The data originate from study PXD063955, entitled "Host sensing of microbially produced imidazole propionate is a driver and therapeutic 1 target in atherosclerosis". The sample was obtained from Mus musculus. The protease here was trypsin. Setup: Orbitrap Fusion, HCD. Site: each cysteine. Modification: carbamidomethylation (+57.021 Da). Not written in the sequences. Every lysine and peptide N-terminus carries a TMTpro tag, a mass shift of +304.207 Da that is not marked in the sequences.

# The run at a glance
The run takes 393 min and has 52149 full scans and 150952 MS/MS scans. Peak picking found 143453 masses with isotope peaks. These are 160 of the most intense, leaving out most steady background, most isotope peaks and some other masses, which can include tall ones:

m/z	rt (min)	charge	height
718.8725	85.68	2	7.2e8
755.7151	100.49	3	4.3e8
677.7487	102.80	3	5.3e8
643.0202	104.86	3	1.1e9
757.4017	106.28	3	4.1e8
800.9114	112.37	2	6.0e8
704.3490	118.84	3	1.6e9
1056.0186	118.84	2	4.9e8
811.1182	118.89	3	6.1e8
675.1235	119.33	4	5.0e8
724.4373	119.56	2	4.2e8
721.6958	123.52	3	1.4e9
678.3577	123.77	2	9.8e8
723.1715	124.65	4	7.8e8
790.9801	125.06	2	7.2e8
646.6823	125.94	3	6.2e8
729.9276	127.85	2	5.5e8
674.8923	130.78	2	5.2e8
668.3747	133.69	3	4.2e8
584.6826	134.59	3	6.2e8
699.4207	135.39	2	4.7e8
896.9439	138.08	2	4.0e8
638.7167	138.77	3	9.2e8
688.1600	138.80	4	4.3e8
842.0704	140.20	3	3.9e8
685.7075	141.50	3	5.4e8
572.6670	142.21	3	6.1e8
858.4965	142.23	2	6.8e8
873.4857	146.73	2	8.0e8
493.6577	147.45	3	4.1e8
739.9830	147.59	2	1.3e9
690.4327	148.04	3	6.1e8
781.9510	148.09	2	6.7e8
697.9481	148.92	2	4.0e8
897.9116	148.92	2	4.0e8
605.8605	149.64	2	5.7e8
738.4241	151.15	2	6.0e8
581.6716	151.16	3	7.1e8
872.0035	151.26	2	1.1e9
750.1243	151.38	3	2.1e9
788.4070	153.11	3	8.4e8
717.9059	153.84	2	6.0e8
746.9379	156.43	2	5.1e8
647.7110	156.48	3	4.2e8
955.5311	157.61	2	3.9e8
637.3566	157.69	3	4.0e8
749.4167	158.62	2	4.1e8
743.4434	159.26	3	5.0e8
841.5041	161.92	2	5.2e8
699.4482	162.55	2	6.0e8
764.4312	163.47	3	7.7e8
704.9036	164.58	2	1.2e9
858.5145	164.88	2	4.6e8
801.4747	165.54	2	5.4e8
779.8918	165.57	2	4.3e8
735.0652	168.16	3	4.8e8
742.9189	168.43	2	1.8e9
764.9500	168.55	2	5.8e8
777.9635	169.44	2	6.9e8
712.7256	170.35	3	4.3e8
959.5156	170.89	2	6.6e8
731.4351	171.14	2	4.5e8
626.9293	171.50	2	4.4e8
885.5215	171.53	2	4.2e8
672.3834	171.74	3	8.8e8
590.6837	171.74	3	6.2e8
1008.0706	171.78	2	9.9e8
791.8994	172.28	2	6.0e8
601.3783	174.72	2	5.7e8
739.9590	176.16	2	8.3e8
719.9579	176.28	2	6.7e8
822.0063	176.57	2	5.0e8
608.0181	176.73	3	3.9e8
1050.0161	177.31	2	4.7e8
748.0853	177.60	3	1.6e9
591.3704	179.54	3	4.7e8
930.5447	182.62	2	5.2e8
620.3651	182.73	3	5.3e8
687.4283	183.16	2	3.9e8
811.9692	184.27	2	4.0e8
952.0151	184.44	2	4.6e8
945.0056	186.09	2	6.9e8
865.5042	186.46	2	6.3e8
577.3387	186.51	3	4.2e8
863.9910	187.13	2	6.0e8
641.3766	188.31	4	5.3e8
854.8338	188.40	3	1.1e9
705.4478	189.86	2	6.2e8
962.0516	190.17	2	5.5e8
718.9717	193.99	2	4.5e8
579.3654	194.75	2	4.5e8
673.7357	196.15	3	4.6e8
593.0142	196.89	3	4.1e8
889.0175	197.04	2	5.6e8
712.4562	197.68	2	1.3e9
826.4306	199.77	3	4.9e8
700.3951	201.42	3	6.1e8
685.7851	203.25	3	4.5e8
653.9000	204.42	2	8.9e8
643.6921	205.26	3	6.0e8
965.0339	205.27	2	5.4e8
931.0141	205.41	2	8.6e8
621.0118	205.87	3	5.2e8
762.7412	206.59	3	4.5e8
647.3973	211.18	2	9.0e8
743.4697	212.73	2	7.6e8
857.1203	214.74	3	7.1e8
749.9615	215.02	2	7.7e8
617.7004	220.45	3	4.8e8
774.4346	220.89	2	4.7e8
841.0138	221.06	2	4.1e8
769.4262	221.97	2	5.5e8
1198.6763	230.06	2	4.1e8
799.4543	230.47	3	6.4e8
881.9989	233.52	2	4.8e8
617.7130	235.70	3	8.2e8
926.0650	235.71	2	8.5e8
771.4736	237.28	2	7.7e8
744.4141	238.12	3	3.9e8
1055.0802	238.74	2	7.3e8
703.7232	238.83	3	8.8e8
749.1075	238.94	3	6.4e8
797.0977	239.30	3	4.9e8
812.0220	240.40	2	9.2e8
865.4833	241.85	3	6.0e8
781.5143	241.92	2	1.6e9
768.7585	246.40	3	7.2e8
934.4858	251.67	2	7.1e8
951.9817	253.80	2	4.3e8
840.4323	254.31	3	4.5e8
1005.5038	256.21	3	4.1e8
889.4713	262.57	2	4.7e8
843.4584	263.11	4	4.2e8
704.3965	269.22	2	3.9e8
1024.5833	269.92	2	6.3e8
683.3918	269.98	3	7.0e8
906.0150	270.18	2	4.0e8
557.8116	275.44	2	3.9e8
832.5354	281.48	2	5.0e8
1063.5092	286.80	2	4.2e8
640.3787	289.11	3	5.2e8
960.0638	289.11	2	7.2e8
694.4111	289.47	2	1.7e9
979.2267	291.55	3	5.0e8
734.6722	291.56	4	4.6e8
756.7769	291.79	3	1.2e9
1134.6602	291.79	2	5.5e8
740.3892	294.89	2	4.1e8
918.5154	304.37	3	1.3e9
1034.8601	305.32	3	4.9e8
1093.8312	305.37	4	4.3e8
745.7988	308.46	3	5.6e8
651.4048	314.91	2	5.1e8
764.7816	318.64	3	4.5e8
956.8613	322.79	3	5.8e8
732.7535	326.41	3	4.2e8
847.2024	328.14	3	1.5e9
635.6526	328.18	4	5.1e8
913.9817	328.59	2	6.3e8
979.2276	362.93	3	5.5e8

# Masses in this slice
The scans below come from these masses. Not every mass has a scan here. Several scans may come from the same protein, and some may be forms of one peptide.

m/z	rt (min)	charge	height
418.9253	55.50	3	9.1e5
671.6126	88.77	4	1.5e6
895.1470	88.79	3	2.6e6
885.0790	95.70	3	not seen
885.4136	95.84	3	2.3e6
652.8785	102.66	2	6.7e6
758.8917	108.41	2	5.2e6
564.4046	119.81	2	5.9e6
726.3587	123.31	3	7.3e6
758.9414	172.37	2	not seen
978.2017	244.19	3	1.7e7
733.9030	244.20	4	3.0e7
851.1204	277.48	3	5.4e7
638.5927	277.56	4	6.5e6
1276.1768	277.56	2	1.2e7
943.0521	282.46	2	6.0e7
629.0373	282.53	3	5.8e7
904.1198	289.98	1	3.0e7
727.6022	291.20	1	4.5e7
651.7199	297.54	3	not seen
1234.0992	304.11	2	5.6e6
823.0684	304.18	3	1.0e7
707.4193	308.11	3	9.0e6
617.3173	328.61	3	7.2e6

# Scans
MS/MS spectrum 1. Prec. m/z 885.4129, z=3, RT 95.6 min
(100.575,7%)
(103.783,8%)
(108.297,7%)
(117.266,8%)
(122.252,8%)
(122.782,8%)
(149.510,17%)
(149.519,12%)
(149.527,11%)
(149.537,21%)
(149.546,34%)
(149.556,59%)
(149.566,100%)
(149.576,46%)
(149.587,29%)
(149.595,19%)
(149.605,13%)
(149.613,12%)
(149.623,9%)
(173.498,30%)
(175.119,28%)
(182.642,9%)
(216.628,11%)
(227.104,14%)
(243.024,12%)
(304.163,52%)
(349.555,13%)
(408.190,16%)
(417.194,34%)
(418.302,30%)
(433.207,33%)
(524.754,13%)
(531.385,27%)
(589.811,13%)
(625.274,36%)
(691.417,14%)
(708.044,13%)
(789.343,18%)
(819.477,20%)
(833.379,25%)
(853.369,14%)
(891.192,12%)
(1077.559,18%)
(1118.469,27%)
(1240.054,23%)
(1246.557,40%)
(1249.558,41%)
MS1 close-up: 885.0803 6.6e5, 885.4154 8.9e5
Top hit: LLCQEETPEATEDERDEER selected as M+1 - 0.99
Protein: RNA N(6)-adenosine-methyltransferase METTL16 (Mettl16, Q9CQG2)
Fragment ions:
175.119: y1
304.163: y2
408.190: y6-H2O(2+)
417.194: y6(2+)
418.302: b1
433.207: y3
531.385: b2
625.274: y10(2+)
691.417: b3
819.477: b4
833.379: y6
853.369: y14(2+)
1077.559: b6
1118.469: y18(2+)
1240.054: b18(2+)

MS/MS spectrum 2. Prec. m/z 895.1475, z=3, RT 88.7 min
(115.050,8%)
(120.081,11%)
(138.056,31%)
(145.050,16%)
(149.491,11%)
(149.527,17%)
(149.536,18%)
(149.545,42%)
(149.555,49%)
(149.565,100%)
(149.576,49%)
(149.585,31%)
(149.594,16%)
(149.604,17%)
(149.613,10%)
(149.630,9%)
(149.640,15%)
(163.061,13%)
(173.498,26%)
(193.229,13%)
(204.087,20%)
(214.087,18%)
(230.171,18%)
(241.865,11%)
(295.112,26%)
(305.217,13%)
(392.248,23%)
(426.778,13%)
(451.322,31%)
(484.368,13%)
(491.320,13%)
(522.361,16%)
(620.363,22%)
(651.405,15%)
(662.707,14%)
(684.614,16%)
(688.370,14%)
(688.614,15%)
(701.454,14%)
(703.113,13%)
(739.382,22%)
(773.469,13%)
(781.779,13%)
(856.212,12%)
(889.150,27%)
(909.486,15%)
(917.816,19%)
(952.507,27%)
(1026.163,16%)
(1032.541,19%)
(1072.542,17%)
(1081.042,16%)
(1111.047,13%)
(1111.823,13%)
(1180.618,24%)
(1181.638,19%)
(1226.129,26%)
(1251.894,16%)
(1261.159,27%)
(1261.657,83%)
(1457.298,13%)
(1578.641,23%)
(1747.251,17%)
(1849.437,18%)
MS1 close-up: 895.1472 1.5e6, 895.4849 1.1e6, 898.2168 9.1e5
Top hit: SVEAGGSTEGKYEEEAK - 0.99
Protein: Solute carrier family 23 member 2 (Slc23a2, Q9EPR4)
Fragment ions:
305.217: whole tag
392.248: b1
451.322: y1
491.320: b2
522.361: y2
620.363: b3
651.405: y3
889.150: parent-H2O(3+)
909.486: y5
952.507: b13(2+)
1032.541: y14(2+)
1072.542: y6

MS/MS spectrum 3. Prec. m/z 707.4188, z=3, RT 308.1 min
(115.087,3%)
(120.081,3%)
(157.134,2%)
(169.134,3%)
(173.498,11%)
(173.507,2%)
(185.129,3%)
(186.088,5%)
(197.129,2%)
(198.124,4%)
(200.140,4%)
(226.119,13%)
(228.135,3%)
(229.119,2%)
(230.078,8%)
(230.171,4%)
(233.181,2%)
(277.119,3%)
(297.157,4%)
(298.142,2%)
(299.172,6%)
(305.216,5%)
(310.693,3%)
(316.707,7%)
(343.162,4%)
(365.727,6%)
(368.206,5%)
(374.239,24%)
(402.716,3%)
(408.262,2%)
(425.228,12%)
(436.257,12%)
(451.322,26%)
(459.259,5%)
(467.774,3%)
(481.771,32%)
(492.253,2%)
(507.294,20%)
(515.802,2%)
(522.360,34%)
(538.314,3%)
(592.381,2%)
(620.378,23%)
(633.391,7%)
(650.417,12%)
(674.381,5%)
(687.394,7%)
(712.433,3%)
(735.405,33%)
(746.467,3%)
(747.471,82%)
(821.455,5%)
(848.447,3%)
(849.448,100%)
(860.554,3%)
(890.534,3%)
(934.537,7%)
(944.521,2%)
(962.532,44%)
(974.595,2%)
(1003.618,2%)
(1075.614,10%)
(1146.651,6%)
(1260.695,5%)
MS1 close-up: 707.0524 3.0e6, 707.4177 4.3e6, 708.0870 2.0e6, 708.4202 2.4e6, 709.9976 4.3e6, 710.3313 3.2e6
Top hit: MALDNLLANLPQAK - 0.99
Protein: GTPase-activating protein and VPS9 domain-containing protein 1 (Gapvd1, Q6PAR5)
Fragment ions:
157.134: AL-CO internal
185.129: AL internal
186.088: AN internal
198.124: PQ-CO internal
200.140: NL-CO internal
226.119: PQ internal
228.135: NL internal
229.119: LD internal
230.078: DN internal
297.157: PQA internal
299.172: LAN internal
305.216: whole tag
343.162: LDN internal
365.727: y4-NH3(2+)
374.239: y4(2+)
408.262: a1
436.257: b1
451.322: y1
507.294: b2
522.360: y2
592.381: a3
620.378: b3
633.391: y3-NH3
650.417: y3
735.405: b4
747.471: y4
821.455: a5
849.448: b5
860.554: y5
934.537: a6
944.521: b6-H2O
962.532: b6
974.595: y6
1075.614: b7
1146.651: b8
1260.695: b9

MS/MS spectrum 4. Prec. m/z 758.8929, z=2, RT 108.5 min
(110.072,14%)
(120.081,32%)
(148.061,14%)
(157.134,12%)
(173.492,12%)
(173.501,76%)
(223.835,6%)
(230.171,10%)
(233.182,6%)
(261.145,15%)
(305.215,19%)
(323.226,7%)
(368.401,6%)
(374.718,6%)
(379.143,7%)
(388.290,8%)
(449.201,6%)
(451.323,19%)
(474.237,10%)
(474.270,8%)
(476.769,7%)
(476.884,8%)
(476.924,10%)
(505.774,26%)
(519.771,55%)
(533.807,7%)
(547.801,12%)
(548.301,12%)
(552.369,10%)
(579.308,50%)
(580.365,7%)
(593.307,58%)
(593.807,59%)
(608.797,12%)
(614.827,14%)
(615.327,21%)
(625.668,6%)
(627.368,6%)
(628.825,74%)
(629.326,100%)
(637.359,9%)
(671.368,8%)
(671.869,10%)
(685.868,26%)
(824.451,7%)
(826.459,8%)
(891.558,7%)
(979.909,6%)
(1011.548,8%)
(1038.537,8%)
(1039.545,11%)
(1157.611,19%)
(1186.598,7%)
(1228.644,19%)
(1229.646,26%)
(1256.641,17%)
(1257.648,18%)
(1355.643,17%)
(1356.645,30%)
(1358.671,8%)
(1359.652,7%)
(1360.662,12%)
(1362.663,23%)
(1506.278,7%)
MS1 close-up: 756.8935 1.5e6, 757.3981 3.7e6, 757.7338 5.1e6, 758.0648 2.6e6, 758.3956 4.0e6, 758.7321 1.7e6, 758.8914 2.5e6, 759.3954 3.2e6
Top hit: RVSSGSCFALE - 0.40
Protein: Mitochondrial carrier homolog 1 (Mtch1, Q791T5), if the peptide is right
Fragment ions:
120.081: imm F
148.061: y1
261.145: y2
305.215: whole tag
379.143: CFA internal
519.771: b7(2+)
593.307: b8(2+)
593.807: b8(2+) M+1
628.825: b9(2+)
629.326: b9(2+) M+1
1038.537: b7
1228.644: a9
1229.646: a9 M+1
1256.641: b9
1257.648: b9 M+1

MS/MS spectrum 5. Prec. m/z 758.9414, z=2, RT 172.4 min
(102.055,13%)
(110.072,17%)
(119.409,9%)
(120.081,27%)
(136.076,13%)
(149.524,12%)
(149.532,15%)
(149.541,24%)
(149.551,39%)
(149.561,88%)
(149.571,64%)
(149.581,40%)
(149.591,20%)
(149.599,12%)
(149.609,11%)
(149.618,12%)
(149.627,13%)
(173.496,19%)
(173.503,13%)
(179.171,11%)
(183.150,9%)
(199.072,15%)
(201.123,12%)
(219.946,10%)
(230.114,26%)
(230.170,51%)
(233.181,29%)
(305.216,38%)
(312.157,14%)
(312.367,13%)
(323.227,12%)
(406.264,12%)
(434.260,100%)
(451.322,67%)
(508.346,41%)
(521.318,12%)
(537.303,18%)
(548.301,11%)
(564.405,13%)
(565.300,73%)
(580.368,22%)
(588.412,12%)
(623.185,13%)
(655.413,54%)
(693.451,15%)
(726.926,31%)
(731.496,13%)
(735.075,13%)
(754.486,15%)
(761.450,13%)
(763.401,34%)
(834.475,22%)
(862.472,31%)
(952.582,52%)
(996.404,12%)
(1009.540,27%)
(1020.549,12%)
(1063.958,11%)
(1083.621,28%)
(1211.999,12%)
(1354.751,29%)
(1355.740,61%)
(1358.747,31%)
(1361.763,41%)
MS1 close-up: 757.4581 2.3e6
Top hit: EMPTVFGK - 0.99
Protein: EH domain-containing protein 2 (Ehd2, Q8BH64)
Fragment ions:
102.055: imm E
120.081: imm F
305.216: whole tag
406.264: a1
434.260: b1
451.322: y1
508.346: y2
537.303: a2
565.300: b2
655.413: y3
754.486: y4
763.401: b4
834.475: a5
862.472: b5
952.582: y6
1009.540: b6
1083.621: y7

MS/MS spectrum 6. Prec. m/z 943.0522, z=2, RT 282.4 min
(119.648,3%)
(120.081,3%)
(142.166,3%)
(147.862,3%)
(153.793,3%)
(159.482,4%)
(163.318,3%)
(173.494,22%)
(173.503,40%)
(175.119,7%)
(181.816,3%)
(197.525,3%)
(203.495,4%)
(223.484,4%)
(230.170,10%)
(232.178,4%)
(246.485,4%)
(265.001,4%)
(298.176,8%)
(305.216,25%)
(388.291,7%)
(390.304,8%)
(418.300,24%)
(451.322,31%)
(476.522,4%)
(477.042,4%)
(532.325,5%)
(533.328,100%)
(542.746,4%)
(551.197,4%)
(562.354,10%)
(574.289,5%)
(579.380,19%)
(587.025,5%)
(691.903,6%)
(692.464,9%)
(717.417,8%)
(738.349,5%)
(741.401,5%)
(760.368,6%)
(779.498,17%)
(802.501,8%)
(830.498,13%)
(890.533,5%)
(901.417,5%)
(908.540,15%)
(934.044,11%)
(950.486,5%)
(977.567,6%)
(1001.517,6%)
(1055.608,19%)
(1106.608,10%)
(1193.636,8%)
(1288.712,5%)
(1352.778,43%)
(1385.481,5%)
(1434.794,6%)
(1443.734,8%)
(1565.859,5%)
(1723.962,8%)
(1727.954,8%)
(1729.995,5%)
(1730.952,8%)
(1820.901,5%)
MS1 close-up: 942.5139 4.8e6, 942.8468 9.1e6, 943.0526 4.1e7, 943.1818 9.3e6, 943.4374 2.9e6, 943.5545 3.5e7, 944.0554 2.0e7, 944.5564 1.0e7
Top hit: LDPSIFESLQK - 0.99
Protein: RuvB-like 1 (Ruvbl1, P60122)
Fragment ions:
120.081: imm F
298.176: PSI internal
305.216: whole tag
390.304: a1
418.300: b1
451.322: y1
533.328: b2
562.354: y2-NH3
574.289: PSIFE internal
579.380: y2
692.464: y3
717.417: b4
779.498: y4
802.501: a5
830.498: b5
890.533: y5-H2O
908.540: y5
934.044: parent-H2O(2+)
977.567: b6
1055.608: y6
1106.608: b7
1193.636: b8
1288.712: b9-H2O
1352.778: y9
1434.794: b10
Likely also present: GDCTVLKPTLMAAVPEIMDR/3 at m/z 942.51, with y1 175.119, b4 738.349, y6 760.368, y9 1001.517, y13 1443.734

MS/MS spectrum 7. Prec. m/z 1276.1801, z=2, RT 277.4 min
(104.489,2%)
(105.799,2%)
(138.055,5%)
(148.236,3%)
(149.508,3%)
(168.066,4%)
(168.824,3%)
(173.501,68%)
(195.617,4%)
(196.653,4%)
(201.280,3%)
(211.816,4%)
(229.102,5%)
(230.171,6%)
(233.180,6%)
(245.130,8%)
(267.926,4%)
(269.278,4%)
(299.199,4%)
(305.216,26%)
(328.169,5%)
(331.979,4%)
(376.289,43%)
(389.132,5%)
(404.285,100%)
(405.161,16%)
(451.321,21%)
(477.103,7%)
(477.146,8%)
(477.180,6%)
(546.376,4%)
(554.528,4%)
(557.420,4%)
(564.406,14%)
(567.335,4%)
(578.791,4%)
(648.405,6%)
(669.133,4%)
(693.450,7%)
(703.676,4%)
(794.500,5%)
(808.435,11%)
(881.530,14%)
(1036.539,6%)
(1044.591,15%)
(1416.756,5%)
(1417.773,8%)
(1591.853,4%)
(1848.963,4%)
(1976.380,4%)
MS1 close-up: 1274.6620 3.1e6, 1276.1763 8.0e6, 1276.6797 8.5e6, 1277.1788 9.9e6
Top hit: VPFCPMVGSEVYSTEIK - 0.99
Protein: RuvB-like 1 (Ruvbl1, P60122)
Fragment ions:
229.102: PM internal
245.130: PF internal
305.216: whole tag
328.169: PMV internal
376.289: a1
389.132: CPM internal
404.285: b1
405.161: PFC internal
451.321: y1
564.406: y2
648.405: b3
693.450: y3
794.500: y4
808.435: b4
881.530: y5
1036.539: b6
1044.591: y6
1416.756: y10

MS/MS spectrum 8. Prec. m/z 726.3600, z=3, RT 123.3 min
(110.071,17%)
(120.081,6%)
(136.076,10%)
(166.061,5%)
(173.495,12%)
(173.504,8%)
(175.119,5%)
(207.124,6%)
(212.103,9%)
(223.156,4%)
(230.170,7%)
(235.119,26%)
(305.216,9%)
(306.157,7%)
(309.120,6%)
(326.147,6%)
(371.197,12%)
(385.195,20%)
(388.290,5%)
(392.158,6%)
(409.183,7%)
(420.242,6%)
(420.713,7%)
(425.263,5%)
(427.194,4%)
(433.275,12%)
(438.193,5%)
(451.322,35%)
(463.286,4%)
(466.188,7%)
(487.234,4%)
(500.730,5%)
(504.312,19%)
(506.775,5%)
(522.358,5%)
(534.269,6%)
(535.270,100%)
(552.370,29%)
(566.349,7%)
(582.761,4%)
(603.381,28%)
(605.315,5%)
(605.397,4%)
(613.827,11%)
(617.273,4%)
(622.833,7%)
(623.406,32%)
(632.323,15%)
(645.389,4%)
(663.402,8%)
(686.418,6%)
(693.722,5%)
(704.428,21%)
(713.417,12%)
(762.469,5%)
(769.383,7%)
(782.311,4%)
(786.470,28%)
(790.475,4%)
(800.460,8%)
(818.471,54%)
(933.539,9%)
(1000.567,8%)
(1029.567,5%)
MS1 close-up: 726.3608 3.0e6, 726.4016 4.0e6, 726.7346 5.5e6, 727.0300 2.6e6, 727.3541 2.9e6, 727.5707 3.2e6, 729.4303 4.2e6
Top hit: SLGTVQQCCDAIDHLR - 0.90
Protein: DNA-dependent protein kinase catalytic subunit (Prkdc, P97313)
Fragment ions:
110.071: imm H
175.119: y1
305.216: whole tag
425.263: y3
645.389: b4-H2O
663.402: b4
762.469: b5
1000.567: b7-H2O

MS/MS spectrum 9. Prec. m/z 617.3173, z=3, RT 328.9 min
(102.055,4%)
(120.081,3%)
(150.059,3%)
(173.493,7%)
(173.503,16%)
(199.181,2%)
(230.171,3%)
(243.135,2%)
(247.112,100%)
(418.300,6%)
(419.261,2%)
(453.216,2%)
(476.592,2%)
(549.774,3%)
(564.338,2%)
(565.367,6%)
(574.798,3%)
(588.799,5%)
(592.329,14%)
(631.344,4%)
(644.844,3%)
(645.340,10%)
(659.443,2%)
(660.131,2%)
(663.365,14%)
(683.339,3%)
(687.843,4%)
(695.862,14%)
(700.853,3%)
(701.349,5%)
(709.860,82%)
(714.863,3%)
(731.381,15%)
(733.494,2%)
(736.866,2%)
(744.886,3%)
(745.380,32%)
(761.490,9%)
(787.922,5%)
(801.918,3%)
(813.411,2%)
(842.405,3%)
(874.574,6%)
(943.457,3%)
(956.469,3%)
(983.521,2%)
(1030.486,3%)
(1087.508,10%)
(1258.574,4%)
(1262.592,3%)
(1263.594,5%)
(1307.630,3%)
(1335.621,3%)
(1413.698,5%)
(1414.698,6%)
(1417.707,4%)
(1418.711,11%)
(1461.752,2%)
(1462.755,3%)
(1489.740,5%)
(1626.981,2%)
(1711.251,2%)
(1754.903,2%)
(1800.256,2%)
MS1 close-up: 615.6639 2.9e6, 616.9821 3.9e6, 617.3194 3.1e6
Top hit: no reliable match

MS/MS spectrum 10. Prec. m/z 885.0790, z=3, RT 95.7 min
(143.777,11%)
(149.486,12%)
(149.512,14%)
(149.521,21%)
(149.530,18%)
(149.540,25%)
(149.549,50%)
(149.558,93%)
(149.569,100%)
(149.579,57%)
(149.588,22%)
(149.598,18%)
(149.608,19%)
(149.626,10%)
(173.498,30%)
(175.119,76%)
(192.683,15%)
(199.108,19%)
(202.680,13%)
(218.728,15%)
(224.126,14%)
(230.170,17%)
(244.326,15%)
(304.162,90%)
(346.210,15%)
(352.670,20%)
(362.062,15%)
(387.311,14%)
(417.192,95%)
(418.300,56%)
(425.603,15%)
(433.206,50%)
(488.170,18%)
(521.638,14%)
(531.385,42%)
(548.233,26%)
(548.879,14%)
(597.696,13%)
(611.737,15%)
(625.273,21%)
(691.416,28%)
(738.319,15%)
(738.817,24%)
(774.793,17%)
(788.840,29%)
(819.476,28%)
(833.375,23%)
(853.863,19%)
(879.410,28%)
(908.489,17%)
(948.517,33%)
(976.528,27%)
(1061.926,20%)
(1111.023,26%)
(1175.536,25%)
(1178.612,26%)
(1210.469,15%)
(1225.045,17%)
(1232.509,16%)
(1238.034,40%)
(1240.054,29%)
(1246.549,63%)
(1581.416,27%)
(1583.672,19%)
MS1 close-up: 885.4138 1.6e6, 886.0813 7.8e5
Top hit: LLCQEETPEATEDERDEER - 0.99
Protein: RNA N(6)-adenosine-methyltransferase METTL16 (Mettl16, Q9CQG2)
Fragment ions:
175.119: y1
199.108: TP internal
304.162: y2
352.670: y5(2+)
417.192: y6(2+)
418.300: b1
433.206: y3
531.385: b2
548.233: y4
625.273: y10(2+)
691.416: b3
738.319: y12(2+)
738.817: y12(2+) M+1
788.840: y13(2+)
819.476: b4
833.375: y6
879.410: parent-NH3(3+)
948.517: b5
1061.926: y17(2+)
1111.023: b16(2+)
1175.536: b17(2+)
1178.612: b7
1232.509: y10-NH3
1240.054: b18(2+)

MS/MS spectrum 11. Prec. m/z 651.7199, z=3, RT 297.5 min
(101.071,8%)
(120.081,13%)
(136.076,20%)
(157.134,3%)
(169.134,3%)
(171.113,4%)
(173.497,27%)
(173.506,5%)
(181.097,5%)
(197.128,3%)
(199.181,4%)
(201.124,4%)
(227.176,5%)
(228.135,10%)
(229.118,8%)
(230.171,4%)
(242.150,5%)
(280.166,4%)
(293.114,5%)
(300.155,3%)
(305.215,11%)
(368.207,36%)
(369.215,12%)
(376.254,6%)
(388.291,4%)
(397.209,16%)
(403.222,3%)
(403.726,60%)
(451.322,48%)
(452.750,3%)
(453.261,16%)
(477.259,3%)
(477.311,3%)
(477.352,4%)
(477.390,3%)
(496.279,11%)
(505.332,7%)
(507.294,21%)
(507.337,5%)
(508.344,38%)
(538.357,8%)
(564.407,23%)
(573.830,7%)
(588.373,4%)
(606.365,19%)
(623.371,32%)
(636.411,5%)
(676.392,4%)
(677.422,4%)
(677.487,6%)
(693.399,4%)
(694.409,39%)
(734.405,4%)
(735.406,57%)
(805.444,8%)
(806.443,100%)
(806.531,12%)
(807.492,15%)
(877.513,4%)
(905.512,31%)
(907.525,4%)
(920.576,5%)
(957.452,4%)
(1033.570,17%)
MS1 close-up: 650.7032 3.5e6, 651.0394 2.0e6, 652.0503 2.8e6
Top hit: AMVEAVQLIADGK - 0.99
Protein: Mitochondrial 10-formyltetrahydrofolate dehydrogenase (Aldh1l2, Q8K009)
Fragment ions:
101.071: imm Q
171.113: AV internal
199.181: LI-CO internal
201.124: VE-CO internal
227.176: LI internal
228.135: VQ internal
229.118: VE internal
242.150: QL internal
300.155: VEA internal
305.215: whole tag
376.254: b1
451.322: y1
507.294: b2
508.344: y2
606.365: b3
623.371: y3
676.392: y4-H2O
694.409: y4
735.406: b4
806.443: b5
807.492: y5
877.513: a6
905.512: b6
920.576: y6
1033.570: b7

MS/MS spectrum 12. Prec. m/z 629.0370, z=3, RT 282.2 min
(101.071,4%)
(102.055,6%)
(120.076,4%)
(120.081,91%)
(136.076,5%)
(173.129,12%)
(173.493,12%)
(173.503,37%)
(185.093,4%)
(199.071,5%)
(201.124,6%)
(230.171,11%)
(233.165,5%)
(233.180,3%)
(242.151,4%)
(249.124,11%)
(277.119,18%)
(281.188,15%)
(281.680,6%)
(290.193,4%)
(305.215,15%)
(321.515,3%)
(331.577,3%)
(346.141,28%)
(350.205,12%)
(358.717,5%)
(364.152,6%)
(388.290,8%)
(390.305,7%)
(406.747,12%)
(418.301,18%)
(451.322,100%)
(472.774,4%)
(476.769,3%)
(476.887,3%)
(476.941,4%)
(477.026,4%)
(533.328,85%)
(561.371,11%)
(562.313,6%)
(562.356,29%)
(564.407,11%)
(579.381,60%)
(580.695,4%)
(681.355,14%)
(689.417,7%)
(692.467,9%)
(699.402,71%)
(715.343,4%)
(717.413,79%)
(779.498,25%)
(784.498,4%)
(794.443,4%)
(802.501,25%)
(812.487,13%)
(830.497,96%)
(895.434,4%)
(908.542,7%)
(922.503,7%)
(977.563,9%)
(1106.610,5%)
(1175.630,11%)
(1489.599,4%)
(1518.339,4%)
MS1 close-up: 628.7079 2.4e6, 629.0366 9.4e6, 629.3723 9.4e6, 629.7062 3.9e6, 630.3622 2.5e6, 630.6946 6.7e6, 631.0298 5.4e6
Same neutral mass as scan 6, at another charge and at about the same time. Shared peaks include that scan's b5, b6, b7, y1, y2, y3, y4 and y5.
Top hit: LDPSIFESLQK - 0.99
Protein: RuvB-like 1 (Ruvbl1, P60122)
Fragment ions:
101.071: imm Q
102.055: imm E
120.081: imm F
173.129: SI-CO internal
185.093: PS internal
201.124: SI internal
242.151: LQ internal
249.124: FE-CO internal
277.119: FE internal
281.680: y2-NH3(2+)
290.193: y2(2+)
305.215: whole tag
346.141: FES-H2O internal
364.152: FES internal
390.305: a1
418.301: b1
451.322: y1
533.328: b2
561.371: y2-H2O
562.356: y2-NH3
579.381: y2
689.417: a4
692.467: y3
699.402: b4-H2O
717.413: b4
779.498: y4
802.501: a5
812.487: b5-H2O
830.497: b5
908.542: y5
977.563: b6
1106.610: b7
1175.630: b8-H2O

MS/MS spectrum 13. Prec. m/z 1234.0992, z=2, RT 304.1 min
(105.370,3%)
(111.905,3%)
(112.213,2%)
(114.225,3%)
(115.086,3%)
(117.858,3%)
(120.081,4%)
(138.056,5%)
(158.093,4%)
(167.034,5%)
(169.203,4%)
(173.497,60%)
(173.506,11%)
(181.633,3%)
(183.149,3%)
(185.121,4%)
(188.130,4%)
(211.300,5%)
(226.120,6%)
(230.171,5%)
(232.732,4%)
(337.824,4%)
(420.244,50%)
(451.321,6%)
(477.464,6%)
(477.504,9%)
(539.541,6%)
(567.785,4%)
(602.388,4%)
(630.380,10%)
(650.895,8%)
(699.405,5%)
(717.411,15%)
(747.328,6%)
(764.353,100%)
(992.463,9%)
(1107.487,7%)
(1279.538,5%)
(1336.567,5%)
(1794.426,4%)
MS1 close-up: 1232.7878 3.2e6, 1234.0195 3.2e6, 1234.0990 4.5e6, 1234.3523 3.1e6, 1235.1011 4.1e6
Top hit: DPLSPFAVGGDDLDPFGCQR - 0.90
Protein: Proteasome inhibitor PI31 subunit (Psmf1, Q8BHL8)
Fragment ions:
120.081: imm F
158.093: y1-NH3
420.244: b1
602.388: a3
630.380: b3
699.405: b4-H2O
717.411: b4
747.328: y6-NH3
764.353: y6
992.463: y8
1107.487: y9
1279.538: y11
1336.567: y12

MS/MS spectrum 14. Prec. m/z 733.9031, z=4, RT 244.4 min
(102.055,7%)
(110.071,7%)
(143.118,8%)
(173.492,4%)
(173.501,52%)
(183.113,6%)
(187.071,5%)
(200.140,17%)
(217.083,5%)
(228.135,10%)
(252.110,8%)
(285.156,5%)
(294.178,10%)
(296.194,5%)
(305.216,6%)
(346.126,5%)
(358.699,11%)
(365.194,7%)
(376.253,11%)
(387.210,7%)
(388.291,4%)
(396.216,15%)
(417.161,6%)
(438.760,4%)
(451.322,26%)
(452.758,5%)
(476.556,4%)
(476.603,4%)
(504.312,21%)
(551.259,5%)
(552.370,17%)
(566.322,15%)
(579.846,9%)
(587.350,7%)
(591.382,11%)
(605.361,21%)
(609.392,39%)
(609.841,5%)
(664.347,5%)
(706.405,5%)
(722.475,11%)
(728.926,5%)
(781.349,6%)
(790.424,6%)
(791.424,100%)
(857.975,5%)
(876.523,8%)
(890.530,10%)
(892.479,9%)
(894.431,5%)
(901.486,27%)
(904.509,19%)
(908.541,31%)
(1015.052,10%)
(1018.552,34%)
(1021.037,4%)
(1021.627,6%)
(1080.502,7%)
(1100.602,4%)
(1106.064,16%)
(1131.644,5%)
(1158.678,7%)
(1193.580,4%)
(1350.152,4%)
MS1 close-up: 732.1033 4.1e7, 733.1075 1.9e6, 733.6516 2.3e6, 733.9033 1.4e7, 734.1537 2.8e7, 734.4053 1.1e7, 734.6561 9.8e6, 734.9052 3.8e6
Top hit: AQTEGINISEEALNHLGEIGTK - 0.99
Protein: RuvB-like 1 (Ruvbl1, P60122)
Fragment ions:
102.055: imm E
110.071: imm H
187.071: EG internal
200.140: IN-CO internal
217.083: SE internal
228.135: IN internal
252.110: NH internal
285.156: GIN internal
296.194: y3-H2O(2+)
305.216: whole tag
346.126: SEE internal
365.194: LNH internal
376.253: b1
417.161: SEEA internal
451.322: y1
504.312: b2
552.370: y2
579.846: y8(2+)
587.350: b3-H2O
591.382: y3-H2O
605.361: b3
609.392: y3
722.475: y4
728.926: y11(2+)
791.424: b5
857.975: y13(2+)
890.530: y6-H2O
892.479: y14-H2O(2+)
901.486: y14(2+)
904.509: b6
908.541: y6
1015.052: y16(2+)
1018.552: b7
1021.627: y7
1106.064: b18(2+)
1131.644: b8
1158.678: y8

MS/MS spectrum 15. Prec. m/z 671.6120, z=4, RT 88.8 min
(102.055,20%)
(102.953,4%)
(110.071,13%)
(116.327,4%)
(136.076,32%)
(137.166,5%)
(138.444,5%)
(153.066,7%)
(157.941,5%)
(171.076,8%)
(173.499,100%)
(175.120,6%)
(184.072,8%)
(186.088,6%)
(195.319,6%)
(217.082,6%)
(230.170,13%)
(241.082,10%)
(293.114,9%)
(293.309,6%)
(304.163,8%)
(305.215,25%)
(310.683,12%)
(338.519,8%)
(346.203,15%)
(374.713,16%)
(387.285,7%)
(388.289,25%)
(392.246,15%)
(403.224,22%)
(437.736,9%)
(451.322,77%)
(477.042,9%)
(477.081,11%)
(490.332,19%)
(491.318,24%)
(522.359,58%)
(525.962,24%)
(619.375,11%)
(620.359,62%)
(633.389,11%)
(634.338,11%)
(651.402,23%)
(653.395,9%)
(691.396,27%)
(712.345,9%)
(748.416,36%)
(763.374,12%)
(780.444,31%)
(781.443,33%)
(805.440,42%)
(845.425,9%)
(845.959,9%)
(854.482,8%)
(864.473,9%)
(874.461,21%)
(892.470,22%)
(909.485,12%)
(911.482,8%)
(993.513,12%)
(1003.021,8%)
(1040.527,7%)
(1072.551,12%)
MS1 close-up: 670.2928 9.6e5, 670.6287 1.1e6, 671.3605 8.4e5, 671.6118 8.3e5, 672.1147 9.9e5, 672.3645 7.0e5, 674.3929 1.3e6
Same neutral mass as scan 2, at another charge and at about the same time. The peaks in common include that scan's b1, b2, b3, y1, y2, y3, y5 and y6.
Top hit: SVEAGGSTEGKYEEEAK - 0.99
Protein: Solute carrier family 23 member 2 (Slc23a2, Q9EPR4)
Fragment ions:
102.055: imm E
136.076: imm Y
186.088: AGG internal
293.114: YE internal
305.215: whole tag
392.246: b1
451.322: y1
490.332: GK internal
491.318: b2
522.359: y2
619.375: EGK internal
620.359: b3
633.389: y3-H2O
651.402: y3
653.395: GKY internal
691.396: b4
748.416: b5
780.444: y4
781.443: y8(2+)
805.440: b6
845.959: y9(2+)
864.473: a7
874.461: b7-H2O
892.470: b7
909.485: y5
993.513: b8
1072.551: y6

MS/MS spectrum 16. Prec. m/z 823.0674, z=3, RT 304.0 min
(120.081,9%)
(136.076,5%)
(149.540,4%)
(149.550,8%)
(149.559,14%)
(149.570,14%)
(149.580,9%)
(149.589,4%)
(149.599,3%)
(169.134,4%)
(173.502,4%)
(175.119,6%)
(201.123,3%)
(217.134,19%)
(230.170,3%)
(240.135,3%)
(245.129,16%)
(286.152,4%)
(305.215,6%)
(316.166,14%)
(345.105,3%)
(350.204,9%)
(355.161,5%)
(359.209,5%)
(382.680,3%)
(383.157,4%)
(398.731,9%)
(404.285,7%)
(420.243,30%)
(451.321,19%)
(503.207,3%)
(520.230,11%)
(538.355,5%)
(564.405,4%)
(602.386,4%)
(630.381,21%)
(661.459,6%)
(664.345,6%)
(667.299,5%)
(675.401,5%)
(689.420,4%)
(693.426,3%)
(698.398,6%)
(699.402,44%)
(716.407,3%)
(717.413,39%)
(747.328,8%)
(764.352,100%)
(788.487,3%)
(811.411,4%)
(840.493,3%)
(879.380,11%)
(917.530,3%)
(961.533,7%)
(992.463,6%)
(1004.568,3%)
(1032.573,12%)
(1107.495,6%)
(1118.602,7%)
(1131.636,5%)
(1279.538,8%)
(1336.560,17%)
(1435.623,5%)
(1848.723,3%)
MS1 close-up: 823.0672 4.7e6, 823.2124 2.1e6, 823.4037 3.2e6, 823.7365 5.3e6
The same neutral mass as scan 13, at another charge and at about the same time. Shared peaks include that scan's b1, b3, b4, y6, y8, y9, y11 and y12.
Top hit: DPLSPFAVGGDDLDPFGCQR - 0.99
Protein: Proteasome inhibitor PI31 subunit (Psmf1, Q8BHL8)
Fragment ions:
120.081: imm F
175.119: y1
201.123: LS internal
217.134: PF-CO internal
245.129: PF internal
286.152: y2-NH3
305.215: whole tag
316.166: PFA internal
345.105: GGDD internal
382.680: y6(2+)
420.243: b1
503.207: y4-NH3
520.230: y4
602.386: a3
630.381: b3
667.299: y5
689.420: a4
699.402: b4-H2O
717.413: b4
747.328: y6-NH3
764.352: y6
879.380: y7
961.533: b6
992.463: y8
1032.573: b7
1107.495: y9
1131.636: b8
1279.538: y11
1336.560: y12
1435.623: y13

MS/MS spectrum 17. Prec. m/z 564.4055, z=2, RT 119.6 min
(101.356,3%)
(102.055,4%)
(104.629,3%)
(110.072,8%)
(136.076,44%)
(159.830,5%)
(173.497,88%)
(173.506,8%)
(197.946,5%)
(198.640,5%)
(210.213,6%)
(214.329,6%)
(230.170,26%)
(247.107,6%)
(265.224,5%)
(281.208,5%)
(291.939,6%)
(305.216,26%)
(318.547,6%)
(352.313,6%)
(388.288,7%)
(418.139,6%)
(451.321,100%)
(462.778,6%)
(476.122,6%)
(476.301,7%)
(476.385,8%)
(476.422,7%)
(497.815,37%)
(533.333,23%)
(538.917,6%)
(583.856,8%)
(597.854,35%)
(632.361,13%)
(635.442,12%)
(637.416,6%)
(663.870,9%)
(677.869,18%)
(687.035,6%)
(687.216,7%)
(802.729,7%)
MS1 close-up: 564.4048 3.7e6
Top hit: no reliable match

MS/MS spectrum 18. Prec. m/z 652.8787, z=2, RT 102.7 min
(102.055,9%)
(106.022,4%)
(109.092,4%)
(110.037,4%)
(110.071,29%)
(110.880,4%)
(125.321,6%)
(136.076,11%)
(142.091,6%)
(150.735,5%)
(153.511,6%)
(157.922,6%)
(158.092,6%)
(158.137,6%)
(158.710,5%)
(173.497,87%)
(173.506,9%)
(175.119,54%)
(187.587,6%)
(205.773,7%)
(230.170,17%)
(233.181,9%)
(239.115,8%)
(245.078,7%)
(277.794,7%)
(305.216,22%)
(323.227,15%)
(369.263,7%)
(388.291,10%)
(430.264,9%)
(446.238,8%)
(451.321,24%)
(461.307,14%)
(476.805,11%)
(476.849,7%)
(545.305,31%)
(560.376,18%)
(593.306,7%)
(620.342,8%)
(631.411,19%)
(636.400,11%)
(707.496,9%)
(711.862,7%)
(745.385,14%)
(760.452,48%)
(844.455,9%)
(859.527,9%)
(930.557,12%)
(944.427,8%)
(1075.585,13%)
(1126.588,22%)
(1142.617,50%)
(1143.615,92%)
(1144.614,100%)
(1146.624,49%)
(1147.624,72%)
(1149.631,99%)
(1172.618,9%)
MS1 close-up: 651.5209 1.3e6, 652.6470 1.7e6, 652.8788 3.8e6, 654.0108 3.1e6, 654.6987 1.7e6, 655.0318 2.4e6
Top hit: GVVAEVAAER - 0.99
Protein: Tumor necrosis factor alpha-induced protein 2 (Tnfaip2, Q61333)
Fragment ions:
102.055: imm E
158.092: y1-NH3
175.119: y1
305.216: whole tag
446.238: y4
461.307: b2
545.305: y5
560.376: b3
631.411: b4
745.385: y7
760.452: b5
844.455: y8
859.527: b6
930.557: b7

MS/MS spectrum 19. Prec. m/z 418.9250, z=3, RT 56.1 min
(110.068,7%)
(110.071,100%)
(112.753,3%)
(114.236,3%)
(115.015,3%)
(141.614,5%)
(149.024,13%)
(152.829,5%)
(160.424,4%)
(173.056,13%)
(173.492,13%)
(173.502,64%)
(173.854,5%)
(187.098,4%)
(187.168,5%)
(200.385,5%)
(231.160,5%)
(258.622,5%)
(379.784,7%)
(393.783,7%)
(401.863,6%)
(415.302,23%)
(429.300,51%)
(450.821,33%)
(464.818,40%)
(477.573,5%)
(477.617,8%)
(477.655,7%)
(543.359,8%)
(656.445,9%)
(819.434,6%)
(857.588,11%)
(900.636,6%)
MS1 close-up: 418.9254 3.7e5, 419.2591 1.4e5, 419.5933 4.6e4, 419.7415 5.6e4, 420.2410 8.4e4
Top hit: unknown

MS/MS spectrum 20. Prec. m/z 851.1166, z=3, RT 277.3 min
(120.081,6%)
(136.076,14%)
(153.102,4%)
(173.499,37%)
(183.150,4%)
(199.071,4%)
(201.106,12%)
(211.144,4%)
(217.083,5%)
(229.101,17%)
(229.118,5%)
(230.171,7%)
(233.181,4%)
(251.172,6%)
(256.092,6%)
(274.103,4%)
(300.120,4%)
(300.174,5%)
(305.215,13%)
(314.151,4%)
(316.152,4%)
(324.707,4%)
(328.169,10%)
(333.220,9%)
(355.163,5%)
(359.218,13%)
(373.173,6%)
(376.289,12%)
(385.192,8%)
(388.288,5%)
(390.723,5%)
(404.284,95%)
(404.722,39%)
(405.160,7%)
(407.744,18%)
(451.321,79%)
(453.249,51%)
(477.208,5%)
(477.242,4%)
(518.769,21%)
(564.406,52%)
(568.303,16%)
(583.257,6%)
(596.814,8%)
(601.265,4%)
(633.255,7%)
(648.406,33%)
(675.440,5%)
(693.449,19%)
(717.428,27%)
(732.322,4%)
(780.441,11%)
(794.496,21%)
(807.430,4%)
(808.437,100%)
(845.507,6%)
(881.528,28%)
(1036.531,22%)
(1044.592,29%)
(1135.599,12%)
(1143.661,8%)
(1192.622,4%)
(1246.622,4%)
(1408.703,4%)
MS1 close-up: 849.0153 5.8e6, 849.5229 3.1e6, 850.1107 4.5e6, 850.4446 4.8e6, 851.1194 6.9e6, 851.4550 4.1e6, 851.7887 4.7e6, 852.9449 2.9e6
The same neutral mass as scan 7, at another charge and at about the same time. The peaks in common include that scan's b4, b6, y1, y2, y3, y4, y5 and y6.
Top hit: VPFCPMVGSEVYSTEIK - 0.99
Protein: RuvB-like 1 (Ruvbl1, P60122)
Fragment ions:
120.081: imm F
136.076: imm Y
199.071: SE-H2O internal
201.106: PM-CO internal
217.083: SE internal
229.101: PM internal
229.118: EV internal
256.092: GSE-H2O internal
274.103: GSE internal
305.215: whole tag
316.152: SEV internal
328.169: PMV internal
373.173: VGSE internal
376.289: a1
385.192: PMVG internal
404.284: b1
405.160: PFC internal
451.321: y1
564.406: y2
601.265: PMVGSE internal
633.255: PFCPM internal
648.406: b3
675.440: y3-H2O
693.449: y3
732.322: PFCPMV internal
780.441: a4
794.496: y4
808.437: b4
881.528: y5
1036.531: b6
1044.592: y6
1135.599: b7
1143.661: y7
1192.622: b8
1408.703: b10

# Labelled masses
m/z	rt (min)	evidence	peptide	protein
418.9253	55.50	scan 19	unassigned	-
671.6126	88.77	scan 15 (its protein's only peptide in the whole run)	SVEAGGSTEGKYEEEAK	Slc23a2 (rests on one peptide)
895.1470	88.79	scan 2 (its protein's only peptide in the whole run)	SVEAGGSTEGKYEEEAK	Slc23a2 (rests on one peptide)
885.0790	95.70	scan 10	LLCQEETPEATEDERDEER	Mettl16
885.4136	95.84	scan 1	LLCQEETPEATEDERDEER selected as M+1	Mettl16
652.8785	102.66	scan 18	GVVAEVAAER	Tnfaip2
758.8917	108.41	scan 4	RVSSGSCFALE (only a guess)	Mtch1, if the peptide is right
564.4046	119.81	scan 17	unassigned	-
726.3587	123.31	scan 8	SLGTVQQCCDAIDHLR	Prkdc
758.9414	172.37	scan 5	EMPTVFGK	Ehd2
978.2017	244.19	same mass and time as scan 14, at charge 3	AQTEGINISEEALNHLGEIGTK	Ruvbl1
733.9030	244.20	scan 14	AQTEGINISEEALNHLGEIGTK	Ruvbl1
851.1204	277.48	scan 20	VPFCPMVGSEVYSTEIK	Ruvbl1
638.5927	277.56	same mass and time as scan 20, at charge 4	VPFCPMVGSEVYSTEIK	Ruvbl1
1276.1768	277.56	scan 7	VPFCPMVGSEVYSTEIK	Ruvbl1
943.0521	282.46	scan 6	LDPSIFESLQK	Ruvbl1
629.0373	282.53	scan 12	LDPSIFESLQK	Ruvbl1
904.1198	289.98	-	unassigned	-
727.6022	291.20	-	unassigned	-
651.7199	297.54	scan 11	AMVEAVQLIADGK	Aldh1l2
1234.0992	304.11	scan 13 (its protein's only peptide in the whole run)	DPLSPFAVGGDDLDPFGCQR	Psmf1 (rests on one peptide)
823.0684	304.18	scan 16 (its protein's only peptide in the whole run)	DPLSPFAVGGDDLDPFGCQR	Psmf1 (rests on one peptide)
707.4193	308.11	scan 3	MALDNLLANLPQAK	Gapvd1
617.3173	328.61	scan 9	unassigned	-

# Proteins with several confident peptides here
- Scans 6, 7, 12, 14 and 20: 3 peptides of RuvB-like 1 (Ruvbl1, P60122). These scans cover residues 91-107, 172-182 and 379-400 of its 456 residues.